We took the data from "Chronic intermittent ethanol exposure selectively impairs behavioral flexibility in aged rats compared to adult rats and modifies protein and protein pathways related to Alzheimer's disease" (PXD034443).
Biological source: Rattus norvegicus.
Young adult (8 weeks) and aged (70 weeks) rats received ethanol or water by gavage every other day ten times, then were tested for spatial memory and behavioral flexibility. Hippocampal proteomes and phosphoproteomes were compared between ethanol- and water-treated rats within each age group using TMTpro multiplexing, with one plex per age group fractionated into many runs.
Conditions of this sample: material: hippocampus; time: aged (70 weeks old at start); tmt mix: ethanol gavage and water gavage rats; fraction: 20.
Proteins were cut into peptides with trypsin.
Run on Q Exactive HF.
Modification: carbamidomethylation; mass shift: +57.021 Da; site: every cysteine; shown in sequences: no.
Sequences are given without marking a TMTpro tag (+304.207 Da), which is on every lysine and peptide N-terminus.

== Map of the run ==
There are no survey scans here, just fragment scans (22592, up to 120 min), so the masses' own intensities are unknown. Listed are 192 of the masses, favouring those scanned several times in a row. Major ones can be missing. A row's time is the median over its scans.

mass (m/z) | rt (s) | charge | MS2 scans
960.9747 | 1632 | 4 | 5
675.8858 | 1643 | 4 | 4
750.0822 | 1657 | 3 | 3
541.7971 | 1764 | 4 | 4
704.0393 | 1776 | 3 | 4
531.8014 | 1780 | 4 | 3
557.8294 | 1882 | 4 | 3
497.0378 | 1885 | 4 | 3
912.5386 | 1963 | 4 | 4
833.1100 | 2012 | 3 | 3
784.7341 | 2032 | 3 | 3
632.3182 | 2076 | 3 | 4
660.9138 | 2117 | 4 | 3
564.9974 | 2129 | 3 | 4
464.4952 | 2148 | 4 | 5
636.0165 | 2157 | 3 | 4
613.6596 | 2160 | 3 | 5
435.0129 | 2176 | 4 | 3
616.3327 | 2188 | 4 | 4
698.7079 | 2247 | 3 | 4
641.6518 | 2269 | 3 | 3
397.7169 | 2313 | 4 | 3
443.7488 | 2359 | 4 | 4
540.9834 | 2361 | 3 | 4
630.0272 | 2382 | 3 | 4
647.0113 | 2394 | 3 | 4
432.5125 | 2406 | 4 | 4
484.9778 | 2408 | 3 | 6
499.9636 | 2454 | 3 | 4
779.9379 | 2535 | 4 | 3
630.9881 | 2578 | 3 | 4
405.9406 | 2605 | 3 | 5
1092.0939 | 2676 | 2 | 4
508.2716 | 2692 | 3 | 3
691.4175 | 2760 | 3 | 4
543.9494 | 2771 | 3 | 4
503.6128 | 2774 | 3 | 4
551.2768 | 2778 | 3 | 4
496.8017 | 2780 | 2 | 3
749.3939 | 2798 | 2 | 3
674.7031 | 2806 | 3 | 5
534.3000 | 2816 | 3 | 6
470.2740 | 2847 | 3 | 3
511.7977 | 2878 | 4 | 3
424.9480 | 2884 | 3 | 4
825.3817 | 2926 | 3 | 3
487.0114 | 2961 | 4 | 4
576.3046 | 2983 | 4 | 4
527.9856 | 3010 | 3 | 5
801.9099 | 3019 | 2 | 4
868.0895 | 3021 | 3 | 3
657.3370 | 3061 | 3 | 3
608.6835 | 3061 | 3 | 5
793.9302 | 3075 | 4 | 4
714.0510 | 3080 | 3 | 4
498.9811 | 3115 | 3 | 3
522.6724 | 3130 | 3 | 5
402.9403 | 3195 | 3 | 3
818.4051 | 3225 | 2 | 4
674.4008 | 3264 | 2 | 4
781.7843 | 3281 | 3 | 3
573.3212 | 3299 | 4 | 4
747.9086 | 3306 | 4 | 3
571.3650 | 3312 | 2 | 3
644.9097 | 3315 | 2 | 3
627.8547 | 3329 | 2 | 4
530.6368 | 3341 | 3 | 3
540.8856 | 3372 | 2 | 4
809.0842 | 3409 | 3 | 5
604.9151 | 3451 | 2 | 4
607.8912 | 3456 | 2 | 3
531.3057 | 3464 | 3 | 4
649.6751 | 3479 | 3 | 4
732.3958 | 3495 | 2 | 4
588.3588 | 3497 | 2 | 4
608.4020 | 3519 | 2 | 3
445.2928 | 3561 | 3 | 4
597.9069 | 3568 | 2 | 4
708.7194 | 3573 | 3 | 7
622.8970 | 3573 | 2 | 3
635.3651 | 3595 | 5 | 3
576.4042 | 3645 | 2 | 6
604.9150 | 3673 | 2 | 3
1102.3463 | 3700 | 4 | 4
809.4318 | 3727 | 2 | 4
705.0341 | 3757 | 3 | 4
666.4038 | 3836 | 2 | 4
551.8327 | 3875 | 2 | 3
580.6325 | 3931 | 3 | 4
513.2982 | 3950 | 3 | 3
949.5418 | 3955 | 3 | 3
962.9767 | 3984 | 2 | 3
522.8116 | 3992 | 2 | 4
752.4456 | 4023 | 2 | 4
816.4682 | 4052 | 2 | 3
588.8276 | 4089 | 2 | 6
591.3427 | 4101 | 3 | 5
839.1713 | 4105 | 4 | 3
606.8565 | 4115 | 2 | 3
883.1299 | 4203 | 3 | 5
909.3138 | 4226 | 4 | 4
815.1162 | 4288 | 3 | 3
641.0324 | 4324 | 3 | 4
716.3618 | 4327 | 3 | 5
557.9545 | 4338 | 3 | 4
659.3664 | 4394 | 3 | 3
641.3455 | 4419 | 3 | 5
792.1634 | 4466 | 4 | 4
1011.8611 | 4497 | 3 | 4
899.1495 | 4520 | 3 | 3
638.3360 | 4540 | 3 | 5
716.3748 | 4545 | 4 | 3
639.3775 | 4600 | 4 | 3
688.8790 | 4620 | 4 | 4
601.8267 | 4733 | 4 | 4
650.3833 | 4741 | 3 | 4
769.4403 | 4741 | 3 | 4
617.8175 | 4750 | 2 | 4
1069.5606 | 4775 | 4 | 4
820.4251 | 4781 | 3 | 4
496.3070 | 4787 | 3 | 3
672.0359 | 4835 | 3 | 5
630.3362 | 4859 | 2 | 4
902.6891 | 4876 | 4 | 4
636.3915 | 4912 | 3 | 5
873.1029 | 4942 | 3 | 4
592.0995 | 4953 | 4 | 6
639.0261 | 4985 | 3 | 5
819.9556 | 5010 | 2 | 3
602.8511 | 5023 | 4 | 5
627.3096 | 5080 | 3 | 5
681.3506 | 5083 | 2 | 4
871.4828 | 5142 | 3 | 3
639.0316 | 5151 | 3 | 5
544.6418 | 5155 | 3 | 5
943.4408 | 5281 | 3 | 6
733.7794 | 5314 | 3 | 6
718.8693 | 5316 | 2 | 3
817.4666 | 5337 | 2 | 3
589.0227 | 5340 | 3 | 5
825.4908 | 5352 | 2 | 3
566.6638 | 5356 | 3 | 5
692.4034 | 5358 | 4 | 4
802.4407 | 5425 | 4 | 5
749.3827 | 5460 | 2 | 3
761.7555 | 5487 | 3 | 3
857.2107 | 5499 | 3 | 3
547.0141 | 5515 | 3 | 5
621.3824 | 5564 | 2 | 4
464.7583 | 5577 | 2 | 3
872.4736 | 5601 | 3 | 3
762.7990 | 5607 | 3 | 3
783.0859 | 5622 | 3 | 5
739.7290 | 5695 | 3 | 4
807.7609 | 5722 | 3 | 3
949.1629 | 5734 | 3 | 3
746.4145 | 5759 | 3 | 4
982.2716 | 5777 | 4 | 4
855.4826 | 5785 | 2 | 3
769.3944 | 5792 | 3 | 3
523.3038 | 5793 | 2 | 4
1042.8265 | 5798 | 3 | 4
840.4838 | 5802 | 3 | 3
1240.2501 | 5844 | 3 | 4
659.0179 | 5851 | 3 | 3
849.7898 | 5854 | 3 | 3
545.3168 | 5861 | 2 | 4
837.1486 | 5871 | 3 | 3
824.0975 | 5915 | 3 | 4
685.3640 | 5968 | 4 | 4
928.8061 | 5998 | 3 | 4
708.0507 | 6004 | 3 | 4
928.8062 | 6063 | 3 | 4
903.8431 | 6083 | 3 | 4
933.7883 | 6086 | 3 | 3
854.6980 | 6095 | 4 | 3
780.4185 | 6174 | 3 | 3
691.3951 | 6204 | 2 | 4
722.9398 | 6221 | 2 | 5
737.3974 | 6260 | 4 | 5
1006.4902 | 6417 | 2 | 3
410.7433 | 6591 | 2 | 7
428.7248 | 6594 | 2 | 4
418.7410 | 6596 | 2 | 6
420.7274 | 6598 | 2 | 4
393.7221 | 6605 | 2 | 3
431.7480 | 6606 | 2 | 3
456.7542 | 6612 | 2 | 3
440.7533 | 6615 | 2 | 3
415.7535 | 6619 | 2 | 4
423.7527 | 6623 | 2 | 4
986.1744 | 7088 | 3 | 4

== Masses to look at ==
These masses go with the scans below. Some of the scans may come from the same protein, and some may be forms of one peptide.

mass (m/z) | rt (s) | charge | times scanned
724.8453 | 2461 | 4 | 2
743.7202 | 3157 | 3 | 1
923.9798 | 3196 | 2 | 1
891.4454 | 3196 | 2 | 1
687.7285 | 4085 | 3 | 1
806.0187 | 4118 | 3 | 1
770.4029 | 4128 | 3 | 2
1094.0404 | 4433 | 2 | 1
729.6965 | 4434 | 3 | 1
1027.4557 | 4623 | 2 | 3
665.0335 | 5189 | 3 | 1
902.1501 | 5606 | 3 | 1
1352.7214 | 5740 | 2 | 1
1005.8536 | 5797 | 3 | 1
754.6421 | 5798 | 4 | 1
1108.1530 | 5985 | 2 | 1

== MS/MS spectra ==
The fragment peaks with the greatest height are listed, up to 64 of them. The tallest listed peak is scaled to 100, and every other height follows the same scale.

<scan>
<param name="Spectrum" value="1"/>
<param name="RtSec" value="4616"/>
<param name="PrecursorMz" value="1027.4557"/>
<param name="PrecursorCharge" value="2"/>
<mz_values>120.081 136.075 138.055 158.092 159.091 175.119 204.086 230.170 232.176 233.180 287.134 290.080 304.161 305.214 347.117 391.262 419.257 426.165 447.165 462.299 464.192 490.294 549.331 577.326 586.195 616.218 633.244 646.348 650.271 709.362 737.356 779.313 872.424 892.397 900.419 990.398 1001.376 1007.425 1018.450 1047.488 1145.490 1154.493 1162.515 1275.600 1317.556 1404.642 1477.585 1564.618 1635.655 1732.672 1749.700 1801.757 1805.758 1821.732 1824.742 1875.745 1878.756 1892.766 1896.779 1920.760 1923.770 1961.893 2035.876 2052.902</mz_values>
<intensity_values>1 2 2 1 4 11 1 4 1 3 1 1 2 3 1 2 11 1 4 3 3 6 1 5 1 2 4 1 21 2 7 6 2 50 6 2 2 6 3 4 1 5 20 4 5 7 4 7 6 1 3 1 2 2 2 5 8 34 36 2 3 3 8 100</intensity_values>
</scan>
What each peak is:
175.119  y(1)+ +R
304.161  y(2)+ +E
464.192  y(3)+ +C
650.271  y(4)+ +W
779.313  y(5)+ +E
892.397  y(6)+ +I
1007.425  y(7)+ +D
1154.493  y(8)+ +F
1317.556  y(9)+ +Y
1477.585  y(10)+ +C
1564.618  y(11)+ +S
1635.655  y(12)+ +A
419.257  b(1)+ +N
490.294  b(2)+ +A
577.326  b(3)+ +S
737.356  b(4)+ +C
900.419  b(5)+ +Y
1047.488  b(6)+ +F
1162.515  b(7)+ +D
1275.600  b(8)+ +I
1404.642  b(9)+ +E
158.092  y(1)-NH3+
287.134  y(2)-NH3+
447.165  y(3)-NH3+
633.244  y(4)-NH3+
990.398  y(7)-NH3+
1145.490  b(7)-NH3+
391.262  a(1)+
462.299  a(2)+
549.331  a(3)+
709.362  a(4)+
872.424  a(5)+
1018.450  precursor-H2O++
290.080  internal-CE
347.117  internal-WC
426.165  internal-YFD
586.195  internal-CYFD
120.081  imm. F
136.075  imm. Y
159.091  imm. W
305.214  whole tag
Hits:
  NASCYFDIEWCER, almost certain, 99%

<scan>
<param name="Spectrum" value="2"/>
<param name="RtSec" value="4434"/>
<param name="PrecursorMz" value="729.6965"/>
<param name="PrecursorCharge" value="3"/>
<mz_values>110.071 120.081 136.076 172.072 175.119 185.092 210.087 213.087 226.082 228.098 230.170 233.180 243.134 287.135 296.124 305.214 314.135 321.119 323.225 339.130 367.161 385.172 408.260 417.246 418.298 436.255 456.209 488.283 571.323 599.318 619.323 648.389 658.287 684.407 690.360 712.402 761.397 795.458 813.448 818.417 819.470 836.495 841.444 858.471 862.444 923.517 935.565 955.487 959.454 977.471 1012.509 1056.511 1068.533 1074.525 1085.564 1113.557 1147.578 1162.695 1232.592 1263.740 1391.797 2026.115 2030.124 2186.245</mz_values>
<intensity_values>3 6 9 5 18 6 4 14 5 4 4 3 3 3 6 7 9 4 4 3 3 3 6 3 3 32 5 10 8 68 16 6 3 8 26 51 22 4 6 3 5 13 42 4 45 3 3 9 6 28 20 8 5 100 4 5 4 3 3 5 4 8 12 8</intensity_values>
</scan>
What each peak is:
175.119  y(1)+ +R
417.246  y(3)+ +LE
488.283  y(4)+ +A
619.323  y(5)+ +M
690.360  y(6)+ +A
761.397  y(7)+ +A
862.444  y(8)+ +T
977.471  y(9)+ +D
1074.525  y(10)+ +P
1232.592  y(12)+ +GT
436.255  b(1)+ +M
599.318  b(2)+ +Y
712.402  b(3)+ +L
841.444  b(4)+ +E
955.487  b(5)+ +N
1012.509  b(6)+ +G
1113.557  b(7)+ +T
287.135  y(2)-NH3+
959.454  y(9)-H2O+
1056.511  y(10)-H2O+
408.260  a(1)+
571.323  a(2)+
684.407  a(3)+
813.448  a(4)+
1085.564  a(7)+
172.072  internal-NG
185.092  internal-PD-CO
213.087  internal-PD
243.134  internal-LE
296.124  internal-TPD-H2O
314.135  internal-TPD
385.172  internal-PDTA
456.209  internal-PDTAA
136.076  imm. Y
305.214  whole tag
Hits:
  MYLENGTPDTAAMALER, almost certain, 99%

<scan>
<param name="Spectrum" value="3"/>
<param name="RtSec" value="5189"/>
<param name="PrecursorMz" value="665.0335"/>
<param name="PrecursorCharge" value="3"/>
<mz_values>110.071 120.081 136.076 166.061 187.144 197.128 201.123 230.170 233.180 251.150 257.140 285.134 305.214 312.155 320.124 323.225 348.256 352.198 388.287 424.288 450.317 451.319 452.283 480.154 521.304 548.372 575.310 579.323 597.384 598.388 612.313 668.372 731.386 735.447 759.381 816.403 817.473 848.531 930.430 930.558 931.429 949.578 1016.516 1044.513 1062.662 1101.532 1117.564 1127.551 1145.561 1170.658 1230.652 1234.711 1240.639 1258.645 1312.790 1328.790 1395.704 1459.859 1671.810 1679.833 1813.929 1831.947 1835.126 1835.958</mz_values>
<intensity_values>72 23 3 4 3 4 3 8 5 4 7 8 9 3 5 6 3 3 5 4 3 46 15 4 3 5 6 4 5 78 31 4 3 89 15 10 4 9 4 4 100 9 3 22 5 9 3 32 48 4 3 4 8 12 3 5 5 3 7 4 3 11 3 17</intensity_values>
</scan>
What each peak is:
451.319  y(1)+ +K
598.388  y(2)+ +F
735.447  y(3)+ +H
848.531  y(4)+ +I
949.578  y(5)+ +T
1062.662  y(6)+ +I
1234.711  y(8)+ +GD
452.283  b(1)+ +F
612.313  b(2)+ +C
759.381  b(3)+ +F
816.403  b(4)+ +G
931.429  b(5)+ +D
1044.513  b(6)+ +I
1145.561  b(7)+ +T
1258.645  b(8)+ +I
1395.704  b(9)+ +H
1127.551  b(7)-H2O+
1240.639  b(8)-H2O+
424.288  a(1)+
731.386  a(3)+
1016.516  a(6)+
1117.564  a(7)+
1230.652  a(8)+
251.150  internal-IH
257.140  internal-HF-CO
285.134  internal-HF
320.124  internal-FGD
352.198  internal-TIH
480.154  internal-CFGD
110.071  imm. H
120.081  imm. F
305.214  whole tag
Hits:
  FCFGDITIHFK, almost certain, 99%

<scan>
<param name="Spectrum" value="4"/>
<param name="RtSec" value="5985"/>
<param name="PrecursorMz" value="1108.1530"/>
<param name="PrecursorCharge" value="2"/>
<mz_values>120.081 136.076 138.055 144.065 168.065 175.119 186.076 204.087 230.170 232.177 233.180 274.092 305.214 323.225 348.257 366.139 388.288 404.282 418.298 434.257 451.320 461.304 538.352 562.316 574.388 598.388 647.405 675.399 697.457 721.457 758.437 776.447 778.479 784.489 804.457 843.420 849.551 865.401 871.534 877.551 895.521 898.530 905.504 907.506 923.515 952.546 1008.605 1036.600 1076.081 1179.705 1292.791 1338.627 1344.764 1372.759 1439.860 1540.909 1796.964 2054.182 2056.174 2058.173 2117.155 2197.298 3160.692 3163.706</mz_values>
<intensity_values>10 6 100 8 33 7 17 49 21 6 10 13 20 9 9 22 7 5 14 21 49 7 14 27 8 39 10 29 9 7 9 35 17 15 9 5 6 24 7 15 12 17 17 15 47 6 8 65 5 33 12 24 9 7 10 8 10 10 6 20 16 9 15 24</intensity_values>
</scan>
What each peak is:
451.320  y(1)+ +K
598.388  y(2)+ +F
697.457  y(3)+ +V
784.489  y(4)+ +S
898.530  y(5)+ +N
1179.705  y(8)+ +APL
1292.791  y(9)+ +L
1439.860  y(10)+ +F
1540.909  y(11)+ +T
434.257  b(1)+ +E
562.316  b(2)+ +Q
675.399  b(3)+ +L
776.447  b(4)+ +T
923.515  b(5)+ +F
1036.600  b(6)+ +L
758.437  b(4)-H2O+
905.504  b(5)-H2O+
647.405  a(3)+
895.521  a(5)+
1008.605  a(6)+
120.081  imm. F
305.214  whole tag
Hits:
  EQLTFLAPLNSVFK, almost certain, 99%

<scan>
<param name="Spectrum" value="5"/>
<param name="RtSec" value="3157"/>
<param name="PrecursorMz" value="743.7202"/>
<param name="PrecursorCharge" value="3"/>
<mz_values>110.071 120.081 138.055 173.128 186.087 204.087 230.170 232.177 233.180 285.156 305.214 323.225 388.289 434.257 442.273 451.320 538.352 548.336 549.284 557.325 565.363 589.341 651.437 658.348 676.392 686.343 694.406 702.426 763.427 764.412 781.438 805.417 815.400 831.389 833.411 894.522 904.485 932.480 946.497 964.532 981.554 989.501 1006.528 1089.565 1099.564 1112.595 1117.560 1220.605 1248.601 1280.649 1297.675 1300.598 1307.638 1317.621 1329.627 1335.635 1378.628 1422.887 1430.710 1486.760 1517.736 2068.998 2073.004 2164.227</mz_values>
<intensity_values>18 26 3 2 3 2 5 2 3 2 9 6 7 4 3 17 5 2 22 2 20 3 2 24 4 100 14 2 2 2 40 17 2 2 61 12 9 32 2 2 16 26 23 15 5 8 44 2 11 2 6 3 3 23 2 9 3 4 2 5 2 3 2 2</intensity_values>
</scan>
What each peak is:
451.320  y(1)+ +K
565.363  y(2)+ +N
694.406  y(3)+ +E
781.438  y(4)+ +S
894.522  y(5)+ +L
981.554  y(6)+ +S
1112.595  y(7)+ +M
1297.675  y(9)+ +GQ
434.257  b(1)+ +E
549.284  b(2)+ +D
686.343  b(3)+ +H
833.411  b(4)+ +F
932.480  b(5)+ +V
989.501  b(6)+ +G
1117.560  b(7)+ +Q
1248.601  b(8)+ +M
1335.635  b(9)+ +S
548.336  y(2)-NH3+
676.392  y(3)-H2O+
763.427  y(4)-H2O+
764.412  y(4)-NH3+
964.532  y(6)-NH3+
1280.649  y(9)-NH3+
815.400  b(4)-H2O+
1317.621  b(9)-H2O+
1430.710  b(10)-H2O+
1517.736  b(11)-H2O+
658.348  a(3)+
805.417  a(4)+
904.485  a(5)+
1089.565  a(7)+
1220.605  a(8)+
1307.638  a(9)+
186.087  internal-GQ
285.156  internal-VGQ
110.071  imm. H
120.081  imm. F
305.214  whole tag
Hits:
  EDHFVGQMSLSENK, almost certain, 99%

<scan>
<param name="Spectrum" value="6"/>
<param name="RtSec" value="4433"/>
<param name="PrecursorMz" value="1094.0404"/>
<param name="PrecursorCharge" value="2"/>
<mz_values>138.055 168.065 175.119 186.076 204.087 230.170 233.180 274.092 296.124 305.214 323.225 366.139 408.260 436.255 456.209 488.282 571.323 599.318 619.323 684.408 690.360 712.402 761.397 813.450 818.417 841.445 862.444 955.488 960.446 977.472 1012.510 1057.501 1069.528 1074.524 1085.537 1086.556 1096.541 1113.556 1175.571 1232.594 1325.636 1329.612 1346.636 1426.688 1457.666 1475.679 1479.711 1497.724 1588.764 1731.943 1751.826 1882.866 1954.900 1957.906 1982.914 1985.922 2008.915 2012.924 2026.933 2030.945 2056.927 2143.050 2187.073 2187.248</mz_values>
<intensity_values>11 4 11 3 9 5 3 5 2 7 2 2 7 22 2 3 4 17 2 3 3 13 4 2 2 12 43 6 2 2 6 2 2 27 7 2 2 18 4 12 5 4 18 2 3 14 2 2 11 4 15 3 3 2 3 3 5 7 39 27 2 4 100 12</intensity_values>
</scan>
The same neutral mass as scan 2, in a different charge state and at about the same time. Recurring here: that scan's y(4)+, y(5)+, y(6)+, y(7)+, y(8)+, y(9)+, y(10)+ and y(12)+.
What each peak is:
175.119  y(1)+ +R
488.282  y(4)+ +ALE
619.323  y(5)+ +M
690.360  y(6)+ +A
761.397  y(7)+ +A
862.444  y(8)+ +T
977.472  y(9)+ +D
1074.524  y(10)+ +P
1175.571  y(11)+ +T
1232.594  y(12)+ +G
1346.636  y(13)+ +N
1475.679  y(14)+ +E
1588.764  y(15)+ +L
1751.826  y(16)+ +Y
436.255  b(1)+ +M
599.318  b(2)+ +Y
712.402  b(3)+ +L
841.445  b(4)+ +E
955.488  b(5)+ +N
1012.510  b(6)+ +G
1113.556  b(7)+ +T
1325.636  b(9)+ +PD
1426.688  b(10)+ +T
1497.724  b(11)+ +A
960.446  y(9)-NH3+
1057.501  y(10)-NH3+
1329.612  y(13)-NH3+
1457.666  y(14)-H2O+
1479.711  b(11)-H2O+
408.260  a(1)+
571.323  a(2)+
684.408  a(3)+
813.450  a(4)+
2187.073  precursor+
456.209  internal-PDTAA
305.214  whole tag
Hits:
  MYLENGTPDTAAMALER, almost certain, 99%

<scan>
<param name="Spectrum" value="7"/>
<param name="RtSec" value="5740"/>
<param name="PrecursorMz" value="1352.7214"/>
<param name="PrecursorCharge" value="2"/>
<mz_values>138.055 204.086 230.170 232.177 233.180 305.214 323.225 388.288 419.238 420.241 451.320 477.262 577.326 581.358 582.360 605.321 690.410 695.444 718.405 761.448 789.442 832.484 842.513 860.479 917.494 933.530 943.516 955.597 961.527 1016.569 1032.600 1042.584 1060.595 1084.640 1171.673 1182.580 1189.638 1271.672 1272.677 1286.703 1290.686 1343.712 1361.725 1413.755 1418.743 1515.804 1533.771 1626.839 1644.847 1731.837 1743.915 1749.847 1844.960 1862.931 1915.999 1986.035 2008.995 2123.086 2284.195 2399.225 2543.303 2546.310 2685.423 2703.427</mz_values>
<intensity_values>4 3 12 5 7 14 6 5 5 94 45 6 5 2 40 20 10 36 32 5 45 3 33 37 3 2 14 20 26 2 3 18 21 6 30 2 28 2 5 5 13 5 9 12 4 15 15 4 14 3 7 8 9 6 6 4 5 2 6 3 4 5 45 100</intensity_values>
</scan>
What each peak is:
451.320  y(1)+ +K
582.360  y(2)+ +M
695.444  y(3)+ +L
842.513  y(4)+ +F
955.597  y(5)+ +L
1084.640  y(6)+ +E
1171.673  y(7)+ +S
1286.703  y(8)+ +D
1343.712  y(9)+ +G
1515.804  y(11)+ +TA
1644.847  y(12)+ +E
1743.915  y(13)+ +V
1844.960  y(14)+ +T
1915.999  y(15)+ +A
420.241  b(1)+ +N[+0.9840]
477.262  b(2)+ +G
605.321  b(3)+ +Q
718.405  b(4)+ +L
789.442  b(5)+ +A
860.479  b(6)+ +A
961.527  b(7)+ +T
1060.595  b(8)+ +V
1189.638  b(9)+ +E
1290.686  b(10)+ +T
1361.725  b(11)+ +A
1418.743  b(12)+ +G
1533.771  b(13)+ +D
1749.847  b(15)+ +SE
1862.931  b(16)+ +L
2123.086  b(18)+ +FL
1626.839  y(12)-H2O+
943.516  b(7)-H2O+
1042.584  b(8)-H2O+
1272.677  b(10)-H2O+
1731.837  b(15)-H2O+
577.326  a(3)+
690.410  a(4)+
761.448  a(5)+
832.484  a(6)+
933.530  a(7)+
1032.600  a(8)+
305.214  whole tag
Hits:
  N[+0.9840]GQLAATVETAGDSELFLMK, almost certain, 99%

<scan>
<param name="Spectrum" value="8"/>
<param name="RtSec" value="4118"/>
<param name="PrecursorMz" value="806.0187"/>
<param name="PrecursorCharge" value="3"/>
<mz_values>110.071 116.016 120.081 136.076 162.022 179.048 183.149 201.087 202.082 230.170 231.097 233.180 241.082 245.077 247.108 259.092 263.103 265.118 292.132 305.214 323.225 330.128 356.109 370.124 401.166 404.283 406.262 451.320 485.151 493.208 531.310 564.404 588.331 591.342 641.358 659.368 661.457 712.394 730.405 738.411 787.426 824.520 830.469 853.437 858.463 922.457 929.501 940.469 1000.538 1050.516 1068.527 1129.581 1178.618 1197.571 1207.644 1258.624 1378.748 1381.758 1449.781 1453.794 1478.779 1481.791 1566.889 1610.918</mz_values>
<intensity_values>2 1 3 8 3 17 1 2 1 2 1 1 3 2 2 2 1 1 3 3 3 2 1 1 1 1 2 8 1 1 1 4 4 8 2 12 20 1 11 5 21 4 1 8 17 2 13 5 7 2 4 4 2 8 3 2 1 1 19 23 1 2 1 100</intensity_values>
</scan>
What each peak is:
179.048  y(1)+ +C
292.132  y(2)+ +L
493.208  y(5)+ +SGG
531.310  b(2)+ +PE
588.331  b(3)+ +G
659.368  b(4)+ +A
730.405  b(5)+ +A
787.426  b(6)+ +G
858.463  b(7)+ +A
929.501  b(8)+ +A
1000.538  b(9)+ +A
1129.581  b(10)+ +E
1258.624  b(11)+ +E
641.358  b(4)-H2O+
712.394  b(5)-H2O+
830.469  a(7)+
202.082  internal-SGG
330.128  internal-AEE
401.166  internal-AAEE
136.076  imm. Y
305.214  whole tag
Hits:
  PEGAAGAAAEEEEDEYSGGLC, almost certain, 99%

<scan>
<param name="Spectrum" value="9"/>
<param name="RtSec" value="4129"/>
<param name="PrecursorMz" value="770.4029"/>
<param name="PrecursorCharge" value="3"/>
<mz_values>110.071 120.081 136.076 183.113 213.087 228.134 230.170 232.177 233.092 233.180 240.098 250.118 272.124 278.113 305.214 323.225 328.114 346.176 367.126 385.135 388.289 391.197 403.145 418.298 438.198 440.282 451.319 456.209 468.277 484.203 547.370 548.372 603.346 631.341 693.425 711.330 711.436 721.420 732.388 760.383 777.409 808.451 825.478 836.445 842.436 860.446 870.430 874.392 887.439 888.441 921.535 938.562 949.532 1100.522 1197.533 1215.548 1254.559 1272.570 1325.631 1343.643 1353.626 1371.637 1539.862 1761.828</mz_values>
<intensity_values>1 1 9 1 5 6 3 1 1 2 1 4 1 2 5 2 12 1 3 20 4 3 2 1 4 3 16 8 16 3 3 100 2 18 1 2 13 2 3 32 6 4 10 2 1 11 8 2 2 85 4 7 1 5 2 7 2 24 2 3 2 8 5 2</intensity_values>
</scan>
What each peak is:
451.319  y(1)+ +K
548.372  y(2)+ +P
711.436  y(3)+ +Y
825.478  y(4)+ +N
938.562  y(5)+ +L
468.277  b(1)+ +Y
631.341  b(2)+ +Y
760.383  b(3)+ +E
888.441  b(4)+ +Q
1100.522  b(6)+ +PD
1215.548  b(7)+ +N[+0.9840]
1272.570  b(8)+ +G
1371.637  b(9)+ +V
1761.828  b(12)+ +LNY
693.425  y(3)-H2O+
808.451  y(4)-NH3+
921.535  y(5)-NH3+
870.430  b(4)-H2O+
1197.533  b(7)-H2O+
1254.559  b(8)-H2O+
1353.626  b(9)-H2O+
440.282  a(1)+
603.346  a(2)+
732.388  a(3)+
860.446  a(4)+
1343.643  a(9)+
213.087  internal-PD
228.134  internal-LN
250.118  internal-NY-CO
272.124  internal-N[+0.9840]GV
278.113  internal-NY
328.114  internal-PDN[+0.9840]
385.135  internal-PDN[+0.9840]G
391.197  internal-LNY
484.203  internal-PDN[+0.9840]GV
136.076  imm. Y
305.214  whole tag
Hits:
  YYEQPDN[+0.9840]GVLNYPK, almost certain, 99%

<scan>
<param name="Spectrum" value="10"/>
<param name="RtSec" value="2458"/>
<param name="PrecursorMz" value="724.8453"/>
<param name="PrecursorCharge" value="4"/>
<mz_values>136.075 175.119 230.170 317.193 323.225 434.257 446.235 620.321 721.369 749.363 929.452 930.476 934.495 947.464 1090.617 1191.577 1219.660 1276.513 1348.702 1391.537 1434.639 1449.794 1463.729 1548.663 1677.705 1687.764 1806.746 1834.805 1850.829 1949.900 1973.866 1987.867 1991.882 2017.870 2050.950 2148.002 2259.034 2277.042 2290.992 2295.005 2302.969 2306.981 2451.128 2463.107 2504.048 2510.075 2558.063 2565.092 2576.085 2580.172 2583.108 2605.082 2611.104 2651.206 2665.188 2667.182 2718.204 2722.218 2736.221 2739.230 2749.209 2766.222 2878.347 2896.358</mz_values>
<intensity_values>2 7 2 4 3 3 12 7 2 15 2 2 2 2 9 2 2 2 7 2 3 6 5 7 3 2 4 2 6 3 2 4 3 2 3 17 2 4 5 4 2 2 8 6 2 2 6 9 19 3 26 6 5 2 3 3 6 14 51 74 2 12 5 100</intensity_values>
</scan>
What each peak is:
175.119  y(1)+ +R
317.193  y(3)+ +AA
446.235  y(4)+ +E
1090.617  y(7)+ +PKD
1219.660  y(8)+ +E
1348.702  y(9)+ +E
1463.729  y(10)+ +D
1687.764  y(12)+ +SD[+21.9819]
1850.829  y(13)+ +Y
1949.900  y(14)+ +V
2050.950  y(15)+ +T
2148.002  y(16)+ +P
2277.042  y(17)+ +E
2463.107  y(19)+ +GE
434.257  b(1)+ +E
620.321  b(3)+ +GE
749.363  b(4)+ +E
947.464  b(6)+ +PT
1548.663  b(11)+
1677.705  b(12)+ +E
1806.746  b(13)+ +E
2451.128  b(16)+ +PKD
2580.172  b(17)+ +E
2651.206  b(18)+ +A
2259.034  y(17)-H2O+
929.452  b(6)-H2O+
1191.577  b(8)-H2O+
721.369  a(4)+
2896.358  precursor+
136.075  imm. Y
Hits:
  EGEEPTVYSDDEEPKDEAAR with a sodium ion in place of a proton (+21.982 Da) (unlocalised), highly likely, 90%

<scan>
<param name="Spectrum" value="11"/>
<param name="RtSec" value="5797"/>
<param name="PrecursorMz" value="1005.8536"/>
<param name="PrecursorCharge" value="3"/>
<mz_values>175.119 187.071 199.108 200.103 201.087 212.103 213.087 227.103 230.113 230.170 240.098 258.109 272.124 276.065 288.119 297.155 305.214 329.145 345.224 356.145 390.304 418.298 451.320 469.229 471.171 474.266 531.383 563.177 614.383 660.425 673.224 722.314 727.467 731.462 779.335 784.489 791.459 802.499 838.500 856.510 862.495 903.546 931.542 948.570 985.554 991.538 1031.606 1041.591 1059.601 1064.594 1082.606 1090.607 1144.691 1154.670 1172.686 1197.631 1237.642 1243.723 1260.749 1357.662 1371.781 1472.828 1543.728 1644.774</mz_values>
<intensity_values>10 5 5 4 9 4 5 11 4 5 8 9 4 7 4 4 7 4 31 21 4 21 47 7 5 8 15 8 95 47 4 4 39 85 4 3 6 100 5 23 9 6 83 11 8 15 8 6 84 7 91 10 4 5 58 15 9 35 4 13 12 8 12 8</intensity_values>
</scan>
What each peak is:
451.320  y(1)+ +K
614.383  y(2)+ +Y
727.467  y(3)+ +I
856.510  y(4)+ +E
985.554  y(5)+ +E
1082.606  y(6)+ +P
1197.631  y(7)+ +D
1357.662  y(8)+ +C
1543.728  y(10)+ +GE
1644.774  y(11)+ +T
418.298  b(1)+ +L
531.383  b(2)+ +L
660.425  b(3)+ +E
731.462  b(4)+ +A
802.499  b(5)+ +A
931.542  b(6)+ +E
1059.601  b(7)+ +Q
1172.686  b(8)+ +L
1243.723  b(9)+ +A
1371.781  b(10)+ +Q
1472.828  b(11)+ +T
838.500  y(4)-H2O+
1064.594  y(6)-H2O+
784.489  b(5)-H2O+
1041.591  b(7)-H2O+
1154.670  b(8)-H2O+
390.304  a(1)+
903.546  a(6)+
1031.606  a(7)+
1144.691  a(8)+
187.071  internal-GE
199.108  internal-PE-CO
200.103  internal-AQ
201.087  internal-EA
212.103  internal-QT-H2O
213.087  internal-DP
227.103  internal-PE
230.113  internal-QT
240.098  internal-EQ-H2O
258.109  internal-EQ
272.124  internal-EAA
276.065  internal-CD
288.119  internal-TGE
329.145  internal-AEQ
356.145  internal-PEE
469.229  internal-PEEI
471.171  internal-DPEE
305.214  whole tag
Hits:
  LLEAAEQLAQTGECDPEEIYK, almost certain, 99%

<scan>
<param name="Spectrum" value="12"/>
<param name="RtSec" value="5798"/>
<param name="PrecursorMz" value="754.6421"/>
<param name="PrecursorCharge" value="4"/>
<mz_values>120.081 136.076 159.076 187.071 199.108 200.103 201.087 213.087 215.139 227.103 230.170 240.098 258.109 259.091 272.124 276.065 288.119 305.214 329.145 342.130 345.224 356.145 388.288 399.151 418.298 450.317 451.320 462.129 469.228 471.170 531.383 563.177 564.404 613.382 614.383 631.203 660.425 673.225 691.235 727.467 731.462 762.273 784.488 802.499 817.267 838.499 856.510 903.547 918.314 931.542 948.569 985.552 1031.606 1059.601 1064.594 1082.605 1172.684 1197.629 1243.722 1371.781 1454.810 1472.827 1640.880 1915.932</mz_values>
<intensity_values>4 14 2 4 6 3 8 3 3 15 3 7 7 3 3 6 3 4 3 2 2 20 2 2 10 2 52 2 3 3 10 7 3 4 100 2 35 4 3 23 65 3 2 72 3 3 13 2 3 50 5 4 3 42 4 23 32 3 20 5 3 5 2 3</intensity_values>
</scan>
Same neutral mass as scan 11, at another charge and at about the same time. Recurring here: scan 11's b(11)+, y(1)+, y(2)+, y(3)+, y(4)+, y(5)+, y(6)+ and y(7)+.
What each peak is:
451.320  y(1)+ +K
614.383  y(2)+ +Y
727.467  y(3)+ +I
856.510  y(4)+ +E
985.552  y(5)+ +E
1082.605  y(6)+ +P
1197.629  y(7)+ +D
418.298  b(1)+ +L
531.383  b(2)+ +L
660.425  b(3)+ +E
731.462  b(4)+ +A
802.499  b(5)+ +A
931.542  b(6)+ +E
1059.601  b(7)+ +Q
1172.684  b(8)+ +L
1243.722  b(9)+ +A
1371.781  b(10)+ +Q
1472.827  b(11)+ +T
838.499  y(4)-H2O+
1064.594  y(6)-H2O+
784.488  b(5)-H2O+
1454.810  b(11)-H2O+
1640.880  b(13)-H2O+
1915.932  b(15)-H2O+
903.547  a(6)+
1031.606  a(7)+
159.076  internal-TG
187.071  internal-GE
199.108  internal-PE-CO
200.103  internal-AQ
201.087  internal-EA
213.087  internal-DP
227.103  internal-PE
240.098  internal-EQ-H2O
258.109  internal-EQ
259.091  internal-EE
272.124  internal-EAA
276.065  internal-CD
288.119  internal-TGE
329.145  internal-AEQ
342.130  internal-DPE
356.145  internal-PEE
462.129  internal-GECD
469.228  internal-PEEI
471.170  internal-DPEE
136.076  imm. Y
305.214  whole tag
Hits:
  LLEAAEQLAQTGECDPEEIYK, almost certain, 99%

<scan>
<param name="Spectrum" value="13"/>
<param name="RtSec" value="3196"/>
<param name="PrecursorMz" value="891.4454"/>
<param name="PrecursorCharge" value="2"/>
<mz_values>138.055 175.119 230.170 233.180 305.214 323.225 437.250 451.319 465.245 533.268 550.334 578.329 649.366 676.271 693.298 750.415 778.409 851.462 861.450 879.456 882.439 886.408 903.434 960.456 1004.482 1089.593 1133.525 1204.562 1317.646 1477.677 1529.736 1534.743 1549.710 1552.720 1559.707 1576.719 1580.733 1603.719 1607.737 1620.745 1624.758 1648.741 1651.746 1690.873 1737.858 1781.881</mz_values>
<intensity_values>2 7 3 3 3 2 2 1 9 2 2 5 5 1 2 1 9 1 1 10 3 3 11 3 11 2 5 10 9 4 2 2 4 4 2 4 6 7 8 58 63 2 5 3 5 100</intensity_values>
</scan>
What each peak is:
175.119  y(1)+ +R
533.268  y(5)+
693.298  y(6)+ +C
903.434  y(8)+ +PL
1004.482  y(9)+ +T
1133.525  y(10)+ +E
1204.562  y(11)+ +A
1317.646  y(12)+ +L
465.245  b(1)+ +C
578.329  b(2)+ +L
649.366  b(3)+ +A
778.409  b(4)+ +E
879.456  b(5)+ +T
1089.593  b(7)+ +PL
676.271  y(6)-NH3+
886.408  y(8)-NH3+
861.450  b(5)-H2O+
437.250  a(1)+
550.334  a(2)+
750.415  a(4)+
851.462  a(5)+
882.439  precursor-H2O++
1781.881  precursor+
305.214  whole tag
Hits:
  CLAETPLCGATER, almost certain, 99%

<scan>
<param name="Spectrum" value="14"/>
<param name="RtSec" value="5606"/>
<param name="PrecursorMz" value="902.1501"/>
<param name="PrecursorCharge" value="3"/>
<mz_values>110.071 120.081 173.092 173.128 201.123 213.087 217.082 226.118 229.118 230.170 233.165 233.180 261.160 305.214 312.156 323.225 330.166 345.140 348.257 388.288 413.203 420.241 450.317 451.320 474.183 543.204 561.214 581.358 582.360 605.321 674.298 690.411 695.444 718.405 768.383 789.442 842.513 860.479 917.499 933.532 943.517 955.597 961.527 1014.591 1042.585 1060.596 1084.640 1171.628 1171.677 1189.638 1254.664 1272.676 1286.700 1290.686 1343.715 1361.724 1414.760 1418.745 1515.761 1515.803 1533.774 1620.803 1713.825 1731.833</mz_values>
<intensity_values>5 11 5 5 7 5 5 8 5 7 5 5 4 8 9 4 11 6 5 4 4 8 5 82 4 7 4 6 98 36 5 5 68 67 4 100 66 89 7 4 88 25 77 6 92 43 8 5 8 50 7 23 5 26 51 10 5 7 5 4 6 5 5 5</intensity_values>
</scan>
Same neutral mass as scan 7, in a different charge state, but 2 min earlier. The peaks in common include that scan's y(3)+, y(4)+, y(5)+, y(6)+, y(7)+, y(8)+, y(9)+ and y(11)+.
What each peak is:
451.320  y(1)+ +K
582.360  y(2)+ +M
695.444  y(3)+ +L
842.513  y(4)+ +F
955.597  y(5)+ +L
1084.640  y(6)+ +E
1171.677  y(7)+ +S
1286.700  y(8)+ +D
1343.715  y(9)+ +G
1414.760  y(10)+ +A
1515.803  y(11)+ +T
420.241  b(1)+ +N[+0.9840]
605.321  b(3)+ +GQ
718.405  b(4)+ +L
789.442  b(5)+ +A
860.479  b(6)+ +A
961.527  b(7)+ +T
1060.596  b(8)+ +V
1189.638  b(9)+ +E
1290.686  b(10)+ +T
1361.724  b(11)+ +A
1418.745  b(12)+ +G
1533.774  b(13)+ +D
1620.803  b(14)+ +S
943.517  b(7)-H2O+
1042.585  b(8)-H2O+
1171.628  b(9)-H2O+
1272.676  b(10)-H2O+
1515.761  b(13)-H2O+
1731.833  b(15)-H2O+
690.411  a(4)+
933.532  a(7)+
173.092  internal-AT
173.128  internal-TV-CO
201.123  internal-TV
217.082  internal-SE
229.118  internal-VE
233.165  internal-LF-CO
261.160  internal-LF
312.156  internal-TVE-H2O
330.166  internal-TVE
345.140  internal-TAGD
120.081  imm. F
305.214  whole tag
Hits:
  N[+0.9840]GQLAATVETAGDSELFLMK, almost certain, 99%

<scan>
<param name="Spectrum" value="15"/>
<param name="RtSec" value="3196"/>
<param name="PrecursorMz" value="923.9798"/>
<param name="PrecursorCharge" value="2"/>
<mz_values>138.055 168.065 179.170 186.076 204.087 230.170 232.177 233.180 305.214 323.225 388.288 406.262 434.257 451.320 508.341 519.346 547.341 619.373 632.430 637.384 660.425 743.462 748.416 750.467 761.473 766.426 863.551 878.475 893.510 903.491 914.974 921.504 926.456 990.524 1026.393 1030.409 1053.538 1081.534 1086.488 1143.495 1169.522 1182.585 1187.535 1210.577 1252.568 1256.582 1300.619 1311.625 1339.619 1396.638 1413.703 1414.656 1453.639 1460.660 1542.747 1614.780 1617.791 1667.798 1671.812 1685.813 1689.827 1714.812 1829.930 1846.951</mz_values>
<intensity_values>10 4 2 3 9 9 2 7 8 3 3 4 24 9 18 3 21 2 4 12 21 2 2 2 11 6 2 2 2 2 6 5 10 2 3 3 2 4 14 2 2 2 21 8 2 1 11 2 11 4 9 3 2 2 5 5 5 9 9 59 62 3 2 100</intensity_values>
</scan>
What each peak is:
451.320  y(1)+ +K
508.341  y(2)+ +G
637.384  y(3)+ +E
766.426  y(4)+ +E
926.456  y(5)+ +C
1086.488  y(6)+ +C
1187.535  y(7)+ +T
1300.619  y(8)+ +L
1413.703  y(9)+ +L
434.257  b(1)+ +E
547.341  b(2)+ +L
660.425  b(3)+ +L
761.473  b(4)+ +T
921.504  b(5)+ +C
1081.534  b(6)+ +C
1210.577  b(7)+ +E
1339.619  b(8)+ +E
1396.638  b(9)+ +G
619.373  y(3)-H2O+
748.416  y(4)-H2O+
1169.522  y(7)-H2O+
743.462  b(4)-H2O+
903.491  b(5)-H2O+
406.262  a(1)+
519.346  a(2)+
632.430  a(3)+
893.510  a(5)+
1053.538  a(6)+
1182.585  a(7)+
1311.625  a(8)+
914.974  precursor-H2O++
1846.951  precursor+
305.214  whole tag
Hits:
  ELLTCCEEGK, almost certain, 99%

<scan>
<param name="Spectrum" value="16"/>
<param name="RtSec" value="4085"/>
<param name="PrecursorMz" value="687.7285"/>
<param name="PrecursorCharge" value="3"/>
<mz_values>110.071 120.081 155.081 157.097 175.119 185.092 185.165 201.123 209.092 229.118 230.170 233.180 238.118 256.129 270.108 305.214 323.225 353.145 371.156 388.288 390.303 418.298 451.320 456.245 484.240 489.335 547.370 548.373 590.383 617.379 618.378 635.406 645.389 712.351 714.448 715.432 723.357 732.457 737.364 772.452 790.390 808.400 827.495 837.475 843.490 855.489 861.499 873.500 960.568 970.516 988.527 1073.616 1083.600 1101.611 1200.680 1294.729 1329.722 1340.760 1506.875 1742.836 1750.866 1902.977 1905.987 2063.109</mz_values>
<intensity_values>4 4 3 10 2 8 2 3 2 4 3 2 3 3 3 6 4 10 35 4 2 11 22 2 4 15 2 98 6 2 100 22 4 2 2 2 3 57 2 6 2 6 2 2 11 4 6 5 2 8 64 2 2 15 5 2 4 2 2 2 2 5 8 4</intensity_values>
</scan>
What each peak is:
451.320  y(1)+ +K
548.373  y(2)+ +P
635.406  y(3)+ +S
732.457  y(4)+ +P
861.499  y(5)+ +E
960.568  y(6)+ +V
418.298  b(1)+ +L
489.335  b(2)+ +A
618.378  b(3)+ +E
715.432  b(4)+ +P
772.452  b(5)+ +G
873.500  b(6)+ +T
988.527  b(7)+ +D
1101.611  b(8)+ +L
1200.680  b(9)+ +V
1329.722  b(10)+ +E
714.448  y(4)-H2O+
843.490  y(5)-H2O+
855.489  b(6)-H2O+
970.516  b(7)-H2O+
1083.600  b(8)-H2O+
390.303  a(1)+
590.383  a(3)+
1073.616  a(8)+
155.081  internal-PG
157.097  internal-PS-CO
185.092  internal-PS
201.123  internal-DL-CO
229.118  internal-DL
238.118  internal-PGT-H2O
256.129  internal-PGT
371.156  internal-PGTD
484.240  internal-PGTDL
305.214  whole tag
Hits:
  LAEPGTDLVEPSPK, almost certain, 99%

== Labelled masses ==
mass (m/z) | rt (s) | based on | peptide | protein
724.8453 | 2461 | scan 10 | EGEEPTVYSDDEEPKDEAAR with a sodium ion in place of a proton (+21.982 Da); the site is not settled | Pgrmc1
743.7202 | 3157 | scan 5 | EDHFVGQMSLSENK | Pdzd8
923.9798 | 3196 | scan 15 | ELLTCCEEGK | Kalrn (or a close relative)
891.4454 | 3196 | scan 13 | CLAETPLCGATER | Pdzd8
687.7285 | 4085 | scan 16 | LAEPGTDLVEPSPK | Pdzd8
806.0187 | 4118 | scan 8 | PEGAAGAAAEEEEDEYSGGLC | Napg
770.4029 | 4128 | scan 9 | YYEQPDN[+0.9840]GVLNYPK | Atp1b2
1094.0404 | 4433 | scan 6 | MYLENGTPDTAAMALER | Napg
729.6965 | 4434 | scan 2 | MYLENGTPDTAAMALER | Napg
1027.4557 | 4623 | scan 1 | NASCYFDIEWCER | Fscn1
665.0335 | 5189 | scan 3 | FCFGDITIHFK | Pdzd8
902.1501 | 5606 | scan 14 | N[+0.9840]GQLAATVETAGDSELFLMK | Fscn1
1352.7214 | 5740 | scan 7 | N[+0.9840]GQLAATVETAGDSELFLMK | Fscn1
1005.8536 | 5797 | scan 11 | LLEAAEQLAQTGECDPEEIYK | Kalrn
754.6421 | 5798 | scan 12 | LLEAAEQLAQTGECDPEEIYK | Kalrn
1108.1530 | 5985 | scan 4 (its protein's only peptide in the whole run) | EQLTFLAPLNSVFK | Tgfbi (rests on one peptide)

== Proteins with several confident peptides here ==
- Scans 1, 7 and 14: 2 peptides of Fascin (Fscn1, P85845). These scans cover residues 331-343 and 360-379 of its 493 residues.
- Scans 2, 6 and 8: 2 peptides of Gamma-soluble NSF attachment protein (Napg, A6IXL2). These scans cover residues 104-120 and 292-312 of its 312 residues.
- Scans 3, 5, 13 and 16: 4 peptides of PDZ domain-containing protein 8 (Pdzd8, D3ZXY2). These scans cover residues 782-792, 825-838, 882-894 and 954-967 of its 1152 residues.
- Scans 11, 12 and 15: 2 peptides of Kalirin (Kalrn, P97924). These scans cover residues 579-599 and 1400-1409 of its 2959 residues. 1 of the peptides could also come from a close relative.